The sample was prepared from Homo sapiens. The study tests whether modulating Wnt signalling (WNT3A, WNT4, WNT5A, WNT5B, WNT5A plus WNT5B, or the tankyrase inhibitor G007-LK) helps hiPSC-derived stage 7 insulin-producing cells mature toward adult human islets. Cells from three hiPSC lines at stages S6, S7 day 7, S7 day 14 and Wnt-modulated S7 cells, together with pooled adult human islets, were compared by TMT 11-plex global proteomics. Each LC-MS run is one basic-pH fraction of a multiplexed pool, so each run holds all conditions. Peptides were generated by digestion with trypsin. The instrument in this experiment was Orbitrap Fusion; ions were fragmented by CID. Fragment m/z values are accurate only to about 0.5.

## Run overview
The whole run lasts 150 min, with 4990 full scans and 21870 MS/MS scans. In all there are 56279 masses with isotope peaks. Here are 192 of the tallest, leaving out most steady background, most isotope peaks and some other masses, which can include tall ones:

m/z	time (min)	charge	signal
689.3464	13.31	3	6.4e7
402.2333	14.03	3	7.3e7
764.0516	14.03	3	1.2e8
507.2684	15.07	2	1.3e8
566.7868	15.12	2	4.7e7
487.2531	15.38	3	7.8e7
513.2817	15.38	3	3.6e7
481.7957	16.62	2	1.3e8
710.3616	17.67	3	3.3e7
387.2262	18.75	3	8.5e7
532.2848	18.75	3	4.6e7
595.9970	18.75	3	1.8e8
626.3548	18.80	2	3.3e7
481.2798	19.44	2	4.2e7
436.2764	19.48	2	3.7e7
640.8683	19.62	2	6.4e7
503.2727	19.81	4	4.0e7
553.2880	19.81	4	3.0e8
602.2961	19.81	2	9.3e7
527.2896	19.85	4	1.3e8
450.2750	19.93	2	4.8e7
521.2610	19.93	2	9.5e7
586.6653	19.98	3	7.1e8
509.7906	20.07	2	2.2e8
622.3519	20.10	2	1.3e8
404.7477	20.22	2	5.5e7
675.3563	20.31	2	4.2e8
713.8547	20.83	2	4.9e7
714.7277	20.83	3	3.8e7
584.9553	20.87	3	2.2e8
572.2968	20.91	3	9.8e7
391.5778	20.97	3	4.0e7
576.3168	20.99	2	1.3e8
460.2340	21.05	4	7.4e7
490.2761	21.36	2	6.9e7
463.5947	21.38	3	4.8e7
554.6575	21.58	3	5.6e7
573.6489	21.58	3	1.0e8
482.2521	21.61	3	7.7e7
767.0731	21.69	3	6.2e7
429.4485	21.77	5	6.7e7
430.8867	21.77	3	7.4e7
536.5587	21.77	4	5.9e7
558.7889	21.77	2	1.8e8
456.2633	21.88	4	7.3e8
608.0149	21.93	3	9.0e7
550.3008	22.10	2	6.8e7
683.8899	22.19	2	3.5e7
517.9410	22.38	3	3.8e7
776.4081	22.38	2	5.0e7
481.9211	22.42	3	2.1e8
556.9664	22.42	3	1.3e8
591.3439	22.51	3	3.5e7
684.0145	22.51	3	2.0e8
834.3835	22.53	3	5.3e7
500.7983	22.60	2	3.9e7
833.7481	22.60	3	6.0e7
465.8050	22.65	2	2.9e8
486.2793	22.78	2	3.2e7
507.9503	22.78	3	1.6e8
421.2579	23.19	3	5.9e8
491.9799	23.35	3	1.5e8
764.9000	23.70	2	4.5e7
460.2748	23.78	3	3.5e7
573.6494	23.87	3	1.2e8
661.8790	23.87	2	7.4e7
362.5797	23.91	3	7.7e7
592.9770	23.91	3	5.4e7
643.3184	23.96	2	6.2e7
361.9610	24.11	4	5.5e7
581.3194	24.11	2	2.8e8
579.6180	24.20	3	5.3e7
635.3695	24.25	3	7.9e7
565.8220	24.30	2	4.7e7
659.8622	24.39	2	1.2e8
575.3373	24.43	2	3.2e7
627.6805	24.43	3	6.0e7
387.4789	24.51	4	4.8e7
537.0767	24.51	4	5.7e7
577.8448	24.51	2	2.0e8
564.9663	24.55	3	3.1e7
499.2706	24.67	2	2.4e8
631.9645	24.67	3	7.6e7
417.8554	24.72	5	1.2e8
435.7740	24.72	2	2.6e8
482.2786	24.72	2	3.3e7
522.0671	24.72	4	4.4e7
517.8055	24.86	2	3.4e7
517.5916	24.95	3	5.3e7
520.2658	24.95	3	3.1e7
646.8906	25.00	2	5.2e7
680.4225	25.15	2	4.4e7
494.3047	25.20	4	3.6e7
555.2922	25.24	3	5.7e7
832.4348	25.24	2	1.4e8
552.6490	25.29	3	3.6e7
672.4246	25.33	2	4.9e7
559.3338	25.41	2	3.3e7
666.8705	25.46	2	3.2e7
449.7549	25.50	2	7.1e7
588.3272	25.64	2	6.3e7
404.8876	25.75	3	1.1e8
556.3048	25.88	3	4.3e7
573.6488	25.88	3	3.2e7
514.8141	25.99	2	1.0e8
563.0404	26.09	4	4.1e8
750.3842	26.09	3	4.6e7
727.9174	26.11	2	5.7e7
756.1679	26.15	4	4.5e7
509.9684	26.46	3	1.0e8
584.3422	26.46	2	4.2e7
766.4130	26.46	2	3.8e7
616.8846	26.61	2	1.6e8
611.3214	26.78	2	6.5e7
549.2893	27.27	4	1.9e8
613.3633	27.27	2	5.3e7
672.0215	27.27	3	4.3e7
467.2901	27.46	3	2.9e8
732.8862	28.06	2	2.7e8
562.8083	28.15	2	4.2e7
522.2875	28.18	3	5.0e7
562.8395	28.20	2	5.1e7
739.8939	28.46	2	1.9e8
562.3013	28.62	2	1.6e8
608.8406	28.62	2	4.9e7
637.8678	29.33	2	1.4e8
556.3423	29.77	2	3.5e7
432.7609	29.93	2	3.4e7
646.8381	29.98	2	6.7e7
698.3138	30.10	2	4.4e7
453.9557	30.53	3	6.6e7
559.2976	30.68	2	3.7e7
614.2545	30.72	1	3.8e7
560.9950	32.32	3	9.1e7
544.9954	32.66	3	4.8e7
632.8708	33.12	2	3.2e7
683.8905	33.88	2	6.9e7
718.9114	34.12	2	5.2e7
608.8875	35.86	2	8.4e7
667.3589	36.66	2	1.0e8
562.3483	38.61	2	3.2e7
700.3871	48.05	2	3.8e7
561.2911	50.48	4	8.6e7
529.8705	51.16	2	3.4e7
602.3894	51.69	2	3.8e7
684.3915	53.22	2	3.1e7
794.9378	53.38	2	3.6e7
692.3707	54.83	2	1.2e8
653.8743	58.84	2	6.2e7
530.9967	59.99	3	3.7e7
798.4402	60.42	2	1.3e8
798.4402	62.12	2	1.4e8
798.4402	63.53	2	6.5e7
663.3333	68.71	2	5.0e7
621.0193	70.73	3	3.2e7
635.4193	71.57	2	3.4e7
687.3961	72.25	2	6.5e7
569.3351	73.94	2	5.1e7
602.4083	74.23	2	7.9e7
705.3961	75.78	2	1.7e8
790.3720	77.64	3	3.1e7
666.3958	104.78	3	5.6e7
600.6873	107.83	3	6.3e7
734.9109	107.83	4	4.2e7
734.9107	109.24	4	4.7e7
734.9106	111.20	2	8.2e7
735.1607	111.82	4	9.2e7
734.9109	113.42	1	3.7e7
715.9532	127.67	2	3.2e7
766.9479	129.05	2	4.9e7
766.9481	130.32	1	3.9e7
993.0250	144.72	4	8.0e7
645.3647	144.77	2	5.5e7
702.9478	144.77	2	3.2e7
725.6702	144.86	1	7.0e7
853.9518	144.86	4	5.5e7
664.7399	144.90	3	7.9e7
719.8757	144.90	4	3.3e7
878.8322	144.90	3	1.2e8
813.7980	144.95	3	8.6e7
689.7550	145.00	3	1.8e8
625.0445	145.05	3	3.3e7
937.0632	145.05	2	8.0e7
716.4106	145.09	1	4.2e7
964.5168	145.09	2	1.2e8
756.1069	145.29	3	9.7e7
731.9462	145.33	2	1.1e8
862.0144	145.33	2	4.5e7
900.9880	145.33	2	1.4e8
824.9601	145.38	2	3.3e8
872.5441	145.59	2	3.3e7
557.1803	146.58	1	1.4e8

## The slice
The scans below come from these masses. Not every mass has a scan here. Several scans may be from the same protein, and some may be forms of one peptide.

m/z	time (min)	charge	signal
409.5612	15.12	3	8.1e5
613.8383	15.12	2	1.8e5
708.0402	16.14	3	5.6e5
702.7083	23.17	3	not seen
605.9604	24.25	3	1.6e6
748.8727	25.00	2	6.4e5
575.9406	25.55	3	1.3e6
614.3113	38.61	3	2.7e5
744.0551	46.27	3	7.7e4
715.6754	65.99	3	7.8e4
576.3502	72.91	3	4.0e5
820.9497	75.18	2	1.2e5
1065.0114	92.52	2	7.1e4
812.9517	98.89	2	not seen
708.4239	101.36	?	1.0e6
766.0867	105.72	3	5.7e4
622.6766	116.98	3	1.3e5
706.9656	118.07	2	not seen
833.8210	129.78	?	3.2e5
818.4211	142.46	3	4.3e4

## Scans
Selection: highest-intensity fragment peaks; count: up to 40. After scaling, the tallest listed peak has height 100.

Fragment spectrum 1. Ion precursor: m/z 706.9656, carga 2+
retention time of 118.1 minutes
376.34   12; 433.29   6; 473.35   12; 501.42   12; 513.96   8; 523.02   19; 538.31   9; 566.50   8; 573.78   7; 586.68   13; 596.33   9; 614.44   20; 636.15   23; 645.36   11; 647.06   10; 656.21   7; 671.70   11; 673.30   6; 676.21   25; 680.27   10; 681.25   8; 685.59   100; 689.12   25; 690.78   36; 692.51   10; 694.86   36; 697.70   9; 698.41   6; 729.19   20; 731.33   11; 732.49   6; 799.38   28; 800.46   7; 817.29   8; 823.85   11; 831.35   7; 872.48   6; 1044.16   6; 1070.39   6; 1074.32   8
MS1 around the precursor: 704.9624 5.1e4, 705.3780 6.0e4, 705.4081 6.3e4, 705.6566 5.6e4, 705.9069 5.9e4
Candidate sequences:
1. [TMT6plex]-LASLPGGVLK[TMT6plex], 99%
From: G protein-regulated inducer of neurite outgrowth 3 (GPRIN3, Q6ZVF9)
Annotated peaks: 376.34 -> y1, 473.35 -> a3, 501.42 -> b3, 596.33 -> b4-18, 614.44 -> b4, 645.36 -> y4, 799.38 -> y6, 800.46 -> y6+i

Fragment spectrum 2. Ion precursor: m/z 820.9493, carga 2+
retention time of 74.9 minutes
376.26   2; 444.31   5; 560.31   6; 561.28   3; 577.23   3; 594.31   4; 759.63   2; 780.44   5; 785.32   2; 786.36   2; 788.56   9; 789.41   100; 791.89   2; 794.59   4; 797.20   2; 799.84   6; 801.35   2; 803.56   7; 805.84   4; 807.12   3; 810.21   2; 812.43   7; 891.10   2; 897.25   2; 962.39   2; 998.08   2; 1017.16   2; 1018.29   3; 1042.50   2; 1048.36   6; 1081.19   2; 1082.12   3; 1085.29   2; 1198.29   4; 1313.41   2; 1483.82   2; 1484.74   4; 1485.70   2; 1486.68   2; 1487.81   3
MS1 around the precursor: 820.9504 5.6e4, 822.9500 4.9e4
Candidate sequences:
1. [TMT6plex]-FM[Oxidation]GVC[Carbamidomethyl]QLPSK[TMT6plex], 55%
2. [TMT6plex]-M[Oxidation]FRREDNAK[TMT6plex], 35%
From: DNA polymerase beta (POLB, P06746), if the peptide is right
Annotated peaks (best match): 376.26 -> y1, 560.31 -> y3

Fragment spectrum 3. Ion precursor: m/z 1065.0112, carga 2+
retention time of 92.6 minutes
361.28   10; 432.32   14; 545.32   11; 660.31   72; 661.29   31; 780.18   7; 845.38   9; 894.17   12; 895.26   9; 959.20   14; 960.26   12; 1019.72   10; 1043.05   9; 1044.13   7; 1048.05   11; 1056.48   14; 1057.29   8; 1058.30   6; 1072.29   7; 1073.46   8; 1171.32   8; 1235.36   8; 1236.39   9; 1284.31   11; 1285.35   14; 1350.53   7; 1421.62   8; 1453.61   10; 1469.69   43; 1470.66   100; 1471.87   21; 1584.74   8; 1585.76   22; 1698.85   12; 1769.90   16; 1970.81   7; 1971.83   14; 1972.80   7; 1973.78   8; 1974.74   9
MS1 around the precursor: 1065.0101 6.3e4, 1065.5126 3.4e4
Candidate sequences:
1. [TMT6plex]-MALDGQNIYNAC[Carbamidomethyl]C[Carbamidomethyl]TLR, 99%
From: Polypyrimidine tract-binding protein 3 (PTBP3, O95758)
Annotated peaks: 361.28 -> b1, 432.32 -> b2, 545.32 -> b3, 660.31 -> b4, 661.29 -> b4+i, 780.18 -> y6, 845.38 -> b6, 894.17 -> y7, 959.20 -> b7, 1072.29 -> b8, 1235.36 -> b9, 1284.31 -> y10, 1469.69 -> y12, 1584.74 -> y13

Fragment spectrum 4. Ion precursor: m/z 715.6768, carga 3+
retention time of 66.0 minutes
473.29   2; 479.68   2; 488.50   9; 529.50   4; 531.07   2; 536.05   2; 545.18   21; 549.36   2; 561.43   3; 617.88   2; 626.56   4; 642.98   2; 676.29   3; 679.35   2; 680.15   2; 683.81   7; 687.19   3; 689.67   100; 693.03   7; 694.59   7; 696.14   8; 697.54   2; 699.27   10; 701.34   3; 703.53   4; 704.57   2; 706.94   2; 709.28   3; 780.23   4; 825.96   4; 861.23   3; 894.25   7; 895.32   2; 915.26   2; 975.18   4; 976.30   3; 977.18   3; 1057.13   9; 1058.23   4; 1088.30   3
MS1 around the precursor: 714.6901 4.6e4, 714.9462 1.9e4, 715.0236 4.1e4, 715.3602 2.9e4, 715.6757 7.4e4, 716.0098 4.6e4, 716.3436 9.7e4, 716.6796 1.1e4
Compared with scan 3, the neutral mass is about 16.00 Da heavier. The peaks in common include scan 3's y6 and y7. Moved by the same mass: scan 3's b4 to 676.29, b6 to 861.23, b8 to 1088.30.
Candidate sequences:
1. [TMT6plex]-M[Oxidation]ALDGQNIYNAC[Carbamidomethyl]C[Carbamidomethyl]TLR, 90%
From: Polypyrimidine tract-binding protein 3 (PTBP3, O95758)
Annotated peaks: 488.50 -> b7^2, 545.18 -> b8^2, 676.29 -> b4, 706.94 -> y11^2, 709.28 -> y5, 780.23 -> y6, 861.23 -> b6, 894.25 -> y7, 895.32 -> y7+i, 1057.13 -> y8, 1058.23 -> y8+i, 1088.30 -> b8

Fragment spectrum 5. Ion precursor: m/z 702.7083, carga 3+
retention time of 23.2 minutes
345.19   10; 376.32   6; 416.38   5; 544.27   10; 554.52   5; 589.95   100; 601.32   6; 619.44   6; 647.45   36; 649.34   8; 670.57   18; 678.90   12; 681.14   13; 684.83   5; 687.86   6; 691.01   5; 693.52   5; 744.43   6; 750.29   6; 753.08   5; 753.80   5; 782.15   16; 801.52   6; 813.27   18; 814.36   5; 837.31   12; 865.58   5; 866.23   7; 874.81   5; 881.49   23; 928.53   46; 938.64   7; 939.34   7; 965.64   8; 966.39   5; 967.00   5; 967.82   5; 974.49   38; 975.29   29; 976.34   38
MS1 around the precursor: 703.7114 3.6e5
Candidate sequences:
1. [TMT6plex]-DAQGPDDAK[TMT6plex]MNEK[TMT6plex], 99%
From: Sister chromatid cohesion protein PDS5 homolog B (PDS5B, Q9NTI5)
Annotated peaks: 345.19 -> b1, 376.32 -> y1, 416.38 -> b2, 544.27 -> b3, 554.52 -> y5^2, 589.95 -> y6^2, 619.44 -> y3, 647.45 -> y7^2, 678.90 -> b9^2, 750.29 -> y4, 782.15 -> y10^2, 801.52 -> b11^2, 813.27 -> b6, 814.36 -> b6+i, 837.31 -> y11-18^2 or y11-17^2, 881.49 -> y12^2, 928.53 -> b7

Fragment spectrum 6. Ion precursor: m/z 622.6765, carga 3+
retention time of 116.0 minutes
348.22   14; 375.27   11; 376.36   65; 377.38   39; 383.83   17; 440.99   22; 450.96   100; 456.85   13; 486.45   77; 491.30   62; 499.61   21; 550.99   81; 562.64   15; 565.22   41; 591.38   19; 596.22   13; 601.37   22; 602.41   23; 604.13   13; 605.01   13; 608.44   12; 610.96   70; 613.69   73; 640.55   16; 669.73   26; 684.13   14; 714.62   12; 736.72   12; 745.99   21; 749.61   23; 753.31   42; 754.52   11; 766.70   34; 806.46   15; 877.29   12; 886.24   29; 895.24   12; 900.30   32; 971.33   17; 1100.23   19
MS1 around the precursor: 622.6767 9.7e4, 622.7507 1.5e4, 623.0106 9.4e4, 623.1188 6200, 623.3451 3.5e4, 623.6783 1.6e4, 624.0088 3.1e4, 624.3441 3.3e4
Candidate sequences:
1. [TMT6plex]-ANPQLFAEFQDK[TMT6plex], 99%
From: Sal-like protein 4 (SALL4, Q9UJQ4)
Annotated peaks: 376.36 -> y1, 383.83 -> y4^2, 450.96 -> b6^2, 486.45 -> b7^2, 491.30 -> y2, 550.99 -> b8^2, 601.37 -> y3-18, 613.69 -> y8^2, 745.99 -> b11^2, 753.31 -> b5, 895.24 -> y5, 900.30 -> b6, 971.33 -> b7

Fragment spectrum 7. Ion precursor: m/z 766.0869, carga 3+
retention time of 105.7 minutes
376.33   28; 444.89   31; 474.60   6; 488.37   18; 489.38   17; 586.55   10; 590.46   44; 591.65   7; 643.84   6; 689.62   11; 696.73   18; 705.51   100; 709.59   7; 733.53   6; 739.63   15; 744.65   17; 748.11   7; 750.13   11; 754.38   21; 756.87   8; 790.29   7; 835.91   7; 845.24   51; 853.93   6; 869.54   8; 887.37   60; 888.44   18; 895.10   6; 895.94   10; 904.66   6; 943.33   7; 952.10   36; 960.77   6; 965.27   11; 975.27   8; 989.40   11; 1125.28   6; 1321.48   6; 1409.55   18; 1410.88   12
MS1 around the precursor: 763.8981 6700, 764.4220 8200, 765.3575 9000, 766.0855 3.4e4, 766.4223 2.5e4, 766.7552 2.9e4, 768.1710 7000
Candidate sequences:
1. [TMT6plex]-SQ[Deamidated]IFSTASDNQPTVTIK[TMT6plex], 55%
2. [TMT6plex]-SQIFSTASDN[Deamidated]QPTVTIK[TMT6plex], 30%
3. [TMT6plex]-SQIFSTASDNQ[Deamidated]PTVTIK[TMT6plex], 10%
From: Endoplasmic reticulum chaperone BiP (HSPA5, P11021)
Annotated peaks (best match): 376.33 -> y1, 590.46 -> y3, 591.65 -> y3+i, 689.62 -> y4, 705.51 -> b11^2, 845.24 -> b14-18^2, 853.93 -> b14^2, 887.37 -> y6, 888.44 -> y6+i, 895.94 -> b15-18^2 or b15-17^2, 904.66 -> b15^2, 952.10 -> b16-18^2, 1409.55 -> b11

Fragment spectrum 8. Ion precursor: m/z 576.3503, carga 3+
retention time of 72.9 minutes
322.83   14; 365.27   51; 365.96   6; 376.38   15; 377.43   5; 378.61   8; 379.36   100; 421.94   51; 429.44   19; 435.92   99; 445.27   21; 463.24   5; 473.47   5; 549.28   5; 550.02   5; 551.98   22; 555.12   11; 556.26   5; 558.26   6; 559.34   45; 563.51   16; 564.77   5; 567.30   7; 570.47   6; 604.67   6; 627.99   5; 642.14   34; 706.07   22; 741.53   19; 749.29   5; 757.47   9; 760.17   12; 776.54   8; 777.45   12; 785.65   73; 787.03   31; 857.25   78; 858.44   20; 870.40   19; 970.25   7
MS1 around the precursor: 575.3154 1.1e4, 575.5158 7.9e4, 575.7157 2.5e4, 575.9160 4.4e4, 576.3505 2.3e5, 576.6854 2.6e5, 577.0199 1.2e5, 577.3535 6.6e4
Candidate sequences:
1. [TMT6plex]-K[TMT6plex]GLIPWEQAAR, 99%
From: Epiplakin (EPPK1, P58107)
Annotated peaks: 322.83 -> b2^2, 379.36 -> b3^2, 429.44 -> y7^2, 435.92 -> b4^2, 445.27 -> y4, 559.34 -> a1, 642.14 -> b7^2, 706.07 -> b8^2, 741.53 -> b9^2, 757.47 -> b3, 760.17 -> y6, 777.45 -> b10^2, 857.25 -> y7, 858.44 -> y7+i, 870.40 -> b4, 970.25 -> y8

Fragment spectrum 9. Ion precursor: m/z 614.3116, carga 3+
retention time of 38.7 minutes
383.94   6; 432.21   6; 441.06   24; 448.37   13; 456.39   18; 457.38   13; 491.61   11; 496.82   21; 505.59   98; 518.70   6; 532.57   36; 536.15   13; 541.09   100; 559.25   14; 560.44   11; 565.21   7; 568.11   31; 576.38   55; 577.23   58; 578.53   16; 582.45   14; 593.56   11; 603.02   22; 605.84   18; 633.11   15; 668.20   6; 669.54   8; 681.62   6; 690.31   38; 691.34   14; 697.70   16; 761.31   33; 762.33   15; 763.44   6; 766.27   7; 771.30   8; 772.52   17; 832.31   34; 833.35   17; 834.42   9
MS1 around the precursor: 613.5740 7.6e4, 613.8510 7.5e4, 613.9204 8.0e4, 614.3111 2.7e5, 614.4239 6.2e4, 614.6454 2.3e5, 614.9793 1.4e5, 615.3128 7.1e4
Candidate sequences:
1. [TMT6plex]-HLDGNNEAALEC[Carbamidomethyl]LR, 99%
From: Interferon-induced protein with tetratricopeptide repeats 3 (IFIT3, O14879)
Annotated peaks: 505.59 -> b7^2, 541.09 -> b8^2, 559.25 -> y4-18, 576.38 -> b9^2, 577.23 -> y4, 633.11 -> b10^2, 690.31 -> y5, 691.34 -> y5+i, 761.31 -> y6, 762.33 -> y6+i, 766.27 -> b5, 832.31 -> y7, 833.35 -> y7+i

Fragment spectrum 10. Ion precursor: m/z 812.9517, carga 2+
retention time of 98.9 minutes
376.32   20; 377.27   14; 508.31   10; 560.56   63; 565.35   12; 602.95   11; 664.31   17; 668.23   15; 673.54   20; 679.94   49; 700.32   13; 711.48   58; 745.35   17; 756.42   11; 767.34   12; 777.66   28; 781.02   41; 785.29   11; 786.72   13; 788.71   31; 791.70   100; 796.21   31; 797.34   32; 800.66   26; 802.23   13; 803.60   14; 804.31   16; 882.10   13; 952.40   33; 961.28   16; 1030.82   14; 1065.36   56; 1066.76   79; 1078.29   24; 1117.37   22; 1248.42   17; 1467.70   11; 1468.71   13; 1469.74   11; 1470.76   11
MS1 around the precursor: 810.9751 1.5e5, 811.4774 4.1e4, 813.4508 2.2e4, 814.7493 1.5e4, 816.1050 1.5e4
Candidate sequences:
1. [TMT6plex]-FMGVC[Carbamidomethyl]QLPSK[TMT6plex], 99%
From: DNA polymerase beta (POLB, P06746)
Annotated peaks: 376.32 -> y1, 508.31 -> b2, 560.56 -> y3, 565.35 -> b3, 664.31 -> b4, 673.54 -> y4, 952.40 -> b6, 961.28 -> y6, 1065.36 -> b7, 1117.37 -> y8, 1248.42 -> y9

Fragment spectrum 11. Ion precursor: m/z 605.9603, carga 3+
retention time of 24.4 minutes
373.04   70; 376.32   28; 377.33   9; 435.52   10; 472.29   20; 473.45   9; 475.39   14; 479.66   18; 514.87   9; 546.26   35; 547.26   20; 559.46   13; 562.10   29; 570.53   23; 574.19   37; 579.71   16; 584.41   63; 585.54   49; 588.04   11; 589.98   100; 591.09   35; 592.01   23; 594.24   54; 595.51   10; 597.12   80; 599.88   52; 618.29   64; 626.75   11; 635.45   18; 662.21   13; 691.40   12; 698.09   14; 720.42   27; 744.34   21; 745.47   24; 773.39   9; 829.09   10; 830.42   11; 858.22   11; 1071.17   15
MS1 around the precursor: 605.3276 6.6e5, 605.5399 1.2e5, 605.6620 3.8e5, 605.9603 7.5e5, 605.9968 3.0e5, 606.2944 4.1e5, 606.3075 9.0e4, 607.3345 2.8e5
Candidate sequences:
1. [TMT6plex]-ATTDPNEC[Carbamidomethyl]LIC[Carbamidomethyl]HR, 99%
From: Sal-like protein 4 (SALL4, Q9UJQ4)
Annotated peaks: 472.29 -> y3, 475.39 -> a3, 479.66 -> b7^2, 599.88 -> y9^2, 618.29 -> b4

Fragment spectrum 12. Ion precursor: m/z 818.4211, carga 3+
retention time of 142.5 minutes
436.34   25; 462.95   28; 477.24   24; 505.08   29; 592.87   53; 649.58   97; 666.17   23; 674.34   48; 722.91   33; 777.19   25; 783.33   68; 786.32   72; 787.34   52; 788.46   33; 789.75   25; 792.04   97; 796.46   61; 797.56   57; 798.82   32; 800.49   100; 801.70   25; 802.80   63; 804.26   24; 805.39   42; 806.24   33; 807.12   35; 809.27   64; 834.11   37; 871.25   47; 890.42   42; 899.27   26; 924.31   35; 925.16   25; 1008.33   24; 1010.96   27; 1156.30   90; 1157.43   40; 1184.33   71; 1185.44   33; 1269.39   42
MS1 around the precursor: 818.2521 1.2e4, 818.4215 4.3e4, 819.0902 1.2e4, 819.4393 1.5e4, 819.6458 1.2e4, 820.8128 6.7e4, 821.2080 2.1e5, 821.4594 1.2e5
Candidate sequences:
1. [TMT6plex]-SC[Carbamidomethyl]PPEALGDLPYHLLQSGNR, 90%
From: Telomerase protein component 1 (TEP1, Q99973)
Annotated peaks: 436.34 -> b6^2, 462.95 -> y8^2, 477.24 -> b2, 592.87 -> y10^2, 649.58 -> y11^2, 674.34 -> y6, 792.04 -> y14^2, 834.11 -> b13^2, 871.25 -> b6, 890.42 -> b14^2, 924.31 -> y8, 925.16 -> y8+i, 1010.96 -> b16^2, 1156.30 -> b9, 1157.43 -> b9+i, 1184.33 -> y10, 1185.44 -> y10+i, 1269.39 -> b10

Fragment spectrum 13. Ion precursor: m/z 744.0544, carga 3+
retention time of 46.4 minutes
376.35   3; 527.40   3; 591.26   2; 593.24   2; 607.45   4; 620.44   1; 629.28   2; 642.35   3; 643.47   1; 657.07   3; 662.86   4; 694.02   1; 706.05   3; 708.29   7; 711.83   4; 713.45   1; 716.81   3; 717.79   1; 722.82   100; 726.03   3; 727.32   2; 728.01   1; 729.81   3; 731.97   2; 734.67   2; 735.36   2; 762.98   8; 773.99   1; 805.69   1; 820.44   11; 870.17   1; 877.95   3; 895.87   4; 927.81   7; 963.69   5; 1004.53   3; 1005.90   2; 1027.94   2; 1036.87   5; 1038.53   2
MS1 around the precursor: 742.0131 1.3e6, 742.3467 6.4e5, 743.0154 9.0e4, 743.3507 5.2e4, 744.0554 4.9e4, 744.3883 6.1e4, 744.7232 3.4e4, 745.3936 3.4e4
Candidate sequences:
1. [TMT6plex]-M[Oxidation]VN[Deamidated]DAEK[TMT6plex]FAEEDK[TMT6plex], 98%
From: Endoplasmic reticulum chaperone BiP (HSPA5, P11021)
Annotated peaks: 376.35 -> y1, 662.86 -> y7^2, 706.05 -> b8^2, 762.98 -> y9^2, 820.44 -> y5, 877.95 -> y11^2

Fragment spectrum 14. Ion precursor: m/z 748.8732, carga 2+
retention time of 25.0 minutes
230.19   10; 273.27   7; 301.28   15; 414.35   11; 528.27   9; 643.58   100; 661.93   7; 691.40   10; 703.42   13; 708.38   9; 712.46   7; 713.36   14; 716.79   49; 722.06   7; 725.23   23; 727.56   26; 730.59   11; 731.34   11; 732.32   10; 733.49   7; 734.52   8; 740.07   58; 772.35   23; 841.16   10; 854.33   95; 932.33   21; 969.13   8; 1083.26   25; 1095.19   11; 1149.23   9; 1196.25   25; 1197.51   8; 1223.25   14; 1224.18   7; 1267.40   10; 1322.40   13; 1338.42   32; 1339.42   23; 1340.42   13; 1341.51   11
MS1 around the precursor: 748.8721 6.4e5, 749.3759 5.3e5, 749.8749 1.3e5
Candidate sequences:
1. [TMT6plex]-AINDEC[Carbamidomethyl]YQVR, 99%
From: Sister chromatid cohesion protein PDS5 homolog B (PDS5B, Q9NTI5)
Annotated peaks: 273.27 -> a1, 301.28 -> b1, 414.35 -> b2, 528.27 -> b3, 643.58 -> b4, 725.23 -> y5, 740.07 -> precursor-18^2, 772.35 -> b5, 854.33 -> y6, 932.33 -> b6, 969.13 -> y7, 1083.26 -> y8, 1095.19 -> b7, 1196.25 -> y9, 1223.25 -> b8, 1224.18 -> b8+i, 1322.40 -> b9

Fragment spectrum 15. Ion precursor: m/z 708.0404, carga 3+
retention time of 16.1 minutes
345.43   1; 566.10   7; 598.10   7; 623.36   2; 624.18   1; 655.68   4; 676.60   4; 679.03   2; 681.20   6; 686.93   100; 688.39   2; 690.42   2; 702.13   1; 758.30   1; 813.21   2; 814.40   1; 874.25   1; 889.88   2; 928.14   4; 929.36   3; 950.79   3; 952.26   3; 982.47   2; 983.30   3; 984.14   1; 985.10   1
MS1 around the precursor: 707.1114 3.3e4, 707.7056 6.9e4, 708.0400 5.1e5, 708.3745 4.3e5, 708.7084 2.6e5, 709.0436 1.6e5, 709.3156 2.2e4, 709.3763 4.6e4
Against scan 5, the neutral mass is about 16.00 Da heavier. Shared peaks include scan 5's b6 and b7. Moved by the same mass, divided by the ion's charge: that scan's y6^2 to 598.10, y7^2 to 655.68.
Candidate sequences:
1. [TMT6plex]-DAQGPDDAK[TMT6plex]M[Oxidation]NEK[TMT6plex], 90%
From: Sister chromatid cohesion protein PDS5 homolog B (PDS5B, Q9NTI5)
Annotated peaks: 598.10 -> y6^2, 655.68 -> y7^2, 681.20 -> b5-17, 813.21 -> b6, 814.40 -> b6+i, 928.14 -> b7

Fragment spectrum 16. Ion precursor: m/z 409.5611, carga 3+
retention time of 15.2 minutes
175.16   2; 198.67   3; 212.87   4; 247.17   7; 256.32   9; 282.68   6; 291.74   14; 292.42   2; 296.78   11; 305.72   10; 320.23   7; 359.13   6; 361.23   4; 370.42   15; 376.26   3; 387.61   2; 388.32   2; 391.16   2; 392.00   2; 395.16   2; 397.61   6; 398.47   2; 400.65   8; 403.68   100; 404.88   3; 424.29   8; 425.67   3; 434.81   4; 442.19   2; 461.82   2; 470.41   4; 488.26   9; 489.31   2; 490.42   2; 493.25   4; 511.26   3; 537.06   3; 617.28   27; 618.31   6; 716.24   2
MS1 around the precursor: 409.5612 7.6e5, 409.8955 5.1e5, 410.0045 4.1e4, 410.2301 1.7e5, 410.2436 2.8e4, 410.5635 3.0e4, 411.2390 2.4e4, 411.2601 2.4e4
Candidate sequences:
1. [TMT6plex]-GHSVEEALR, 99%
From: Epiplakin (EPPK1, P58107)
Annotated peaks: 175.16 -> y1, 256.32 -> b3^2, 296.78 -> b4-18^2, 305.72 -> b4^2, 370.42 -> b5^2, 403.68 -> precursor-18^3, 424.29 -> b2, 434.81 -> b6^2, 488.26 -> y4, 489.31 -> y4+i, 493.25 -> b3-18, 511.26 -> b3, 617.28 -> y5, 618.31 -> y5+i

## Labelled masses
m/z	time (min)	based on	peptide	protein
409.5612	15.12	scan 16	[TMT6plex]-GHSVEEALR	EPPK1
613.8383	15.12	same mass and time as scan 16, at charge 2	[TMT6plex]-GHSVEEALR	EPPK1
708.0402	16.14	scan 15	[TMT6plex]-DAQGPDDAK[TMT6plex]M[Oxidation]NEK[TMT6plex]	PDS5B
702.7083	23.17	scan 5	[TMT6plex]-DAQGPDDAK[TMT6plex]MNEK[TMT6plex]	PDS5B
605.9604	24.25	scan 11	[TMT6plex]-ATTDPNEC[Carbamidomethyl]LIC[Carbamidomethyl]HR	SALL4
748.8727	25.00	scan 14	[TMT6plex]-AINDEC[Carbamidomethyl]YQVR	PDS5B
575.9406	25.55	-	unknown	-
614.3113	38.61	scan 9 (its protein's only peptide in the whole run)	[TMT6plex]-HLDGNNEAALEC[Carbamidomethyl]LR	IFIT3 (rests on one peptide)
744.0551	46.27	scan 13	[TMT6plex]-M[Oxidation]VN[Deamidated]DAEK[TMT6plex]FAEEDK[TMT6plex]	HSPA5
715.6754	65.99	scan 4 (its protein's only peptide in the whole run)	[TMT6plex]-M[Oxidation]ALDGQNIYNAC[Carbamidomethyl]C[Carbamidomethyl]TLR	PTBP3 (rests on one peptide)
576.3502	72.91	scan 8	[TMT6plex]-K[TMT6plex]GLIPWEQAAR	EPPK1
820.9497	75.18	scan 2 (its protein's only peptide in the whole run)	[TMT6plex]-FM[Oxidation]GVC[Carbamidomethyl]QLPSK[TMT6plex] (uncertain)	POLB, if the peptide is right (rests on one peptide)
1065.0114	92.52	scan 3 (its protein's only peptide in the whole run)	[TMT6plex]-MALDGQNIYNAC[Carbamidomethyl]C[Carbamidomethyl]TLR	PTBP3 (rests on one peptide)
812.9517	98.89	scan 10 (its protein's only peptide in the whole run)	[TMT6plex]-FMGVC[Carbamidomethyl]QLPSK[TMT6plex]	POLB (rests on one peptide)
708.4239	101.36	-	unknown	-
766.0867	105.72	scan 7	[TMT6plex]-SQ[Deamidated]IFSTASDNQPTVTIK[TMT6plex] (site uncertain)	HSPA5
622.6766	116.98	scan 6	[TMT6plex]-ANPQLFAEFQDK[TMT6plex]	SALL4
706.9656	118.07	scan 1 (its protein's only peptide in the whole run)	[TMT6plex]-LASLPGGVLK[TMT6plex]	GPRIN3 (rests on one peptide)
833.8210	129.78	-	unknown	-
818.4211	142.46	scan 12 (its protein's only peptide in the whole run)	[TMT6plex]-SC[Carbamidomethyl]PPEALGDLPYHLLQSGNR	TEP1 (rests on one peptide)

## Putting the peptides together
- Scans 5, 14 and 15: 2 peptides of Sister chromatid cohesion protein PDS5 homolog B (PDS5B, Q9NTI5). These scans cover residues 910-919 and 1052-1064 of its 1447 residues.
- Scans 6 and 11: 2 peptides of Sal-like protein 4 (SALL4, Q9UJQ4). These scans cover residues 437-448 and 561-573 of its 1053 residues.
- Scans 7 and 13: 2 peptides of Endoplasmic reticulum chaperone BiP (HSPA5, P11021). These scans cover residues 448-464 and 541-553 of its 654 residues.
- Scans 8 and 16: 2 peptides of Epiplakin (EPPK1, P58107). These scans cover residues 661-669 and 1028-1038 of its 5088 residues.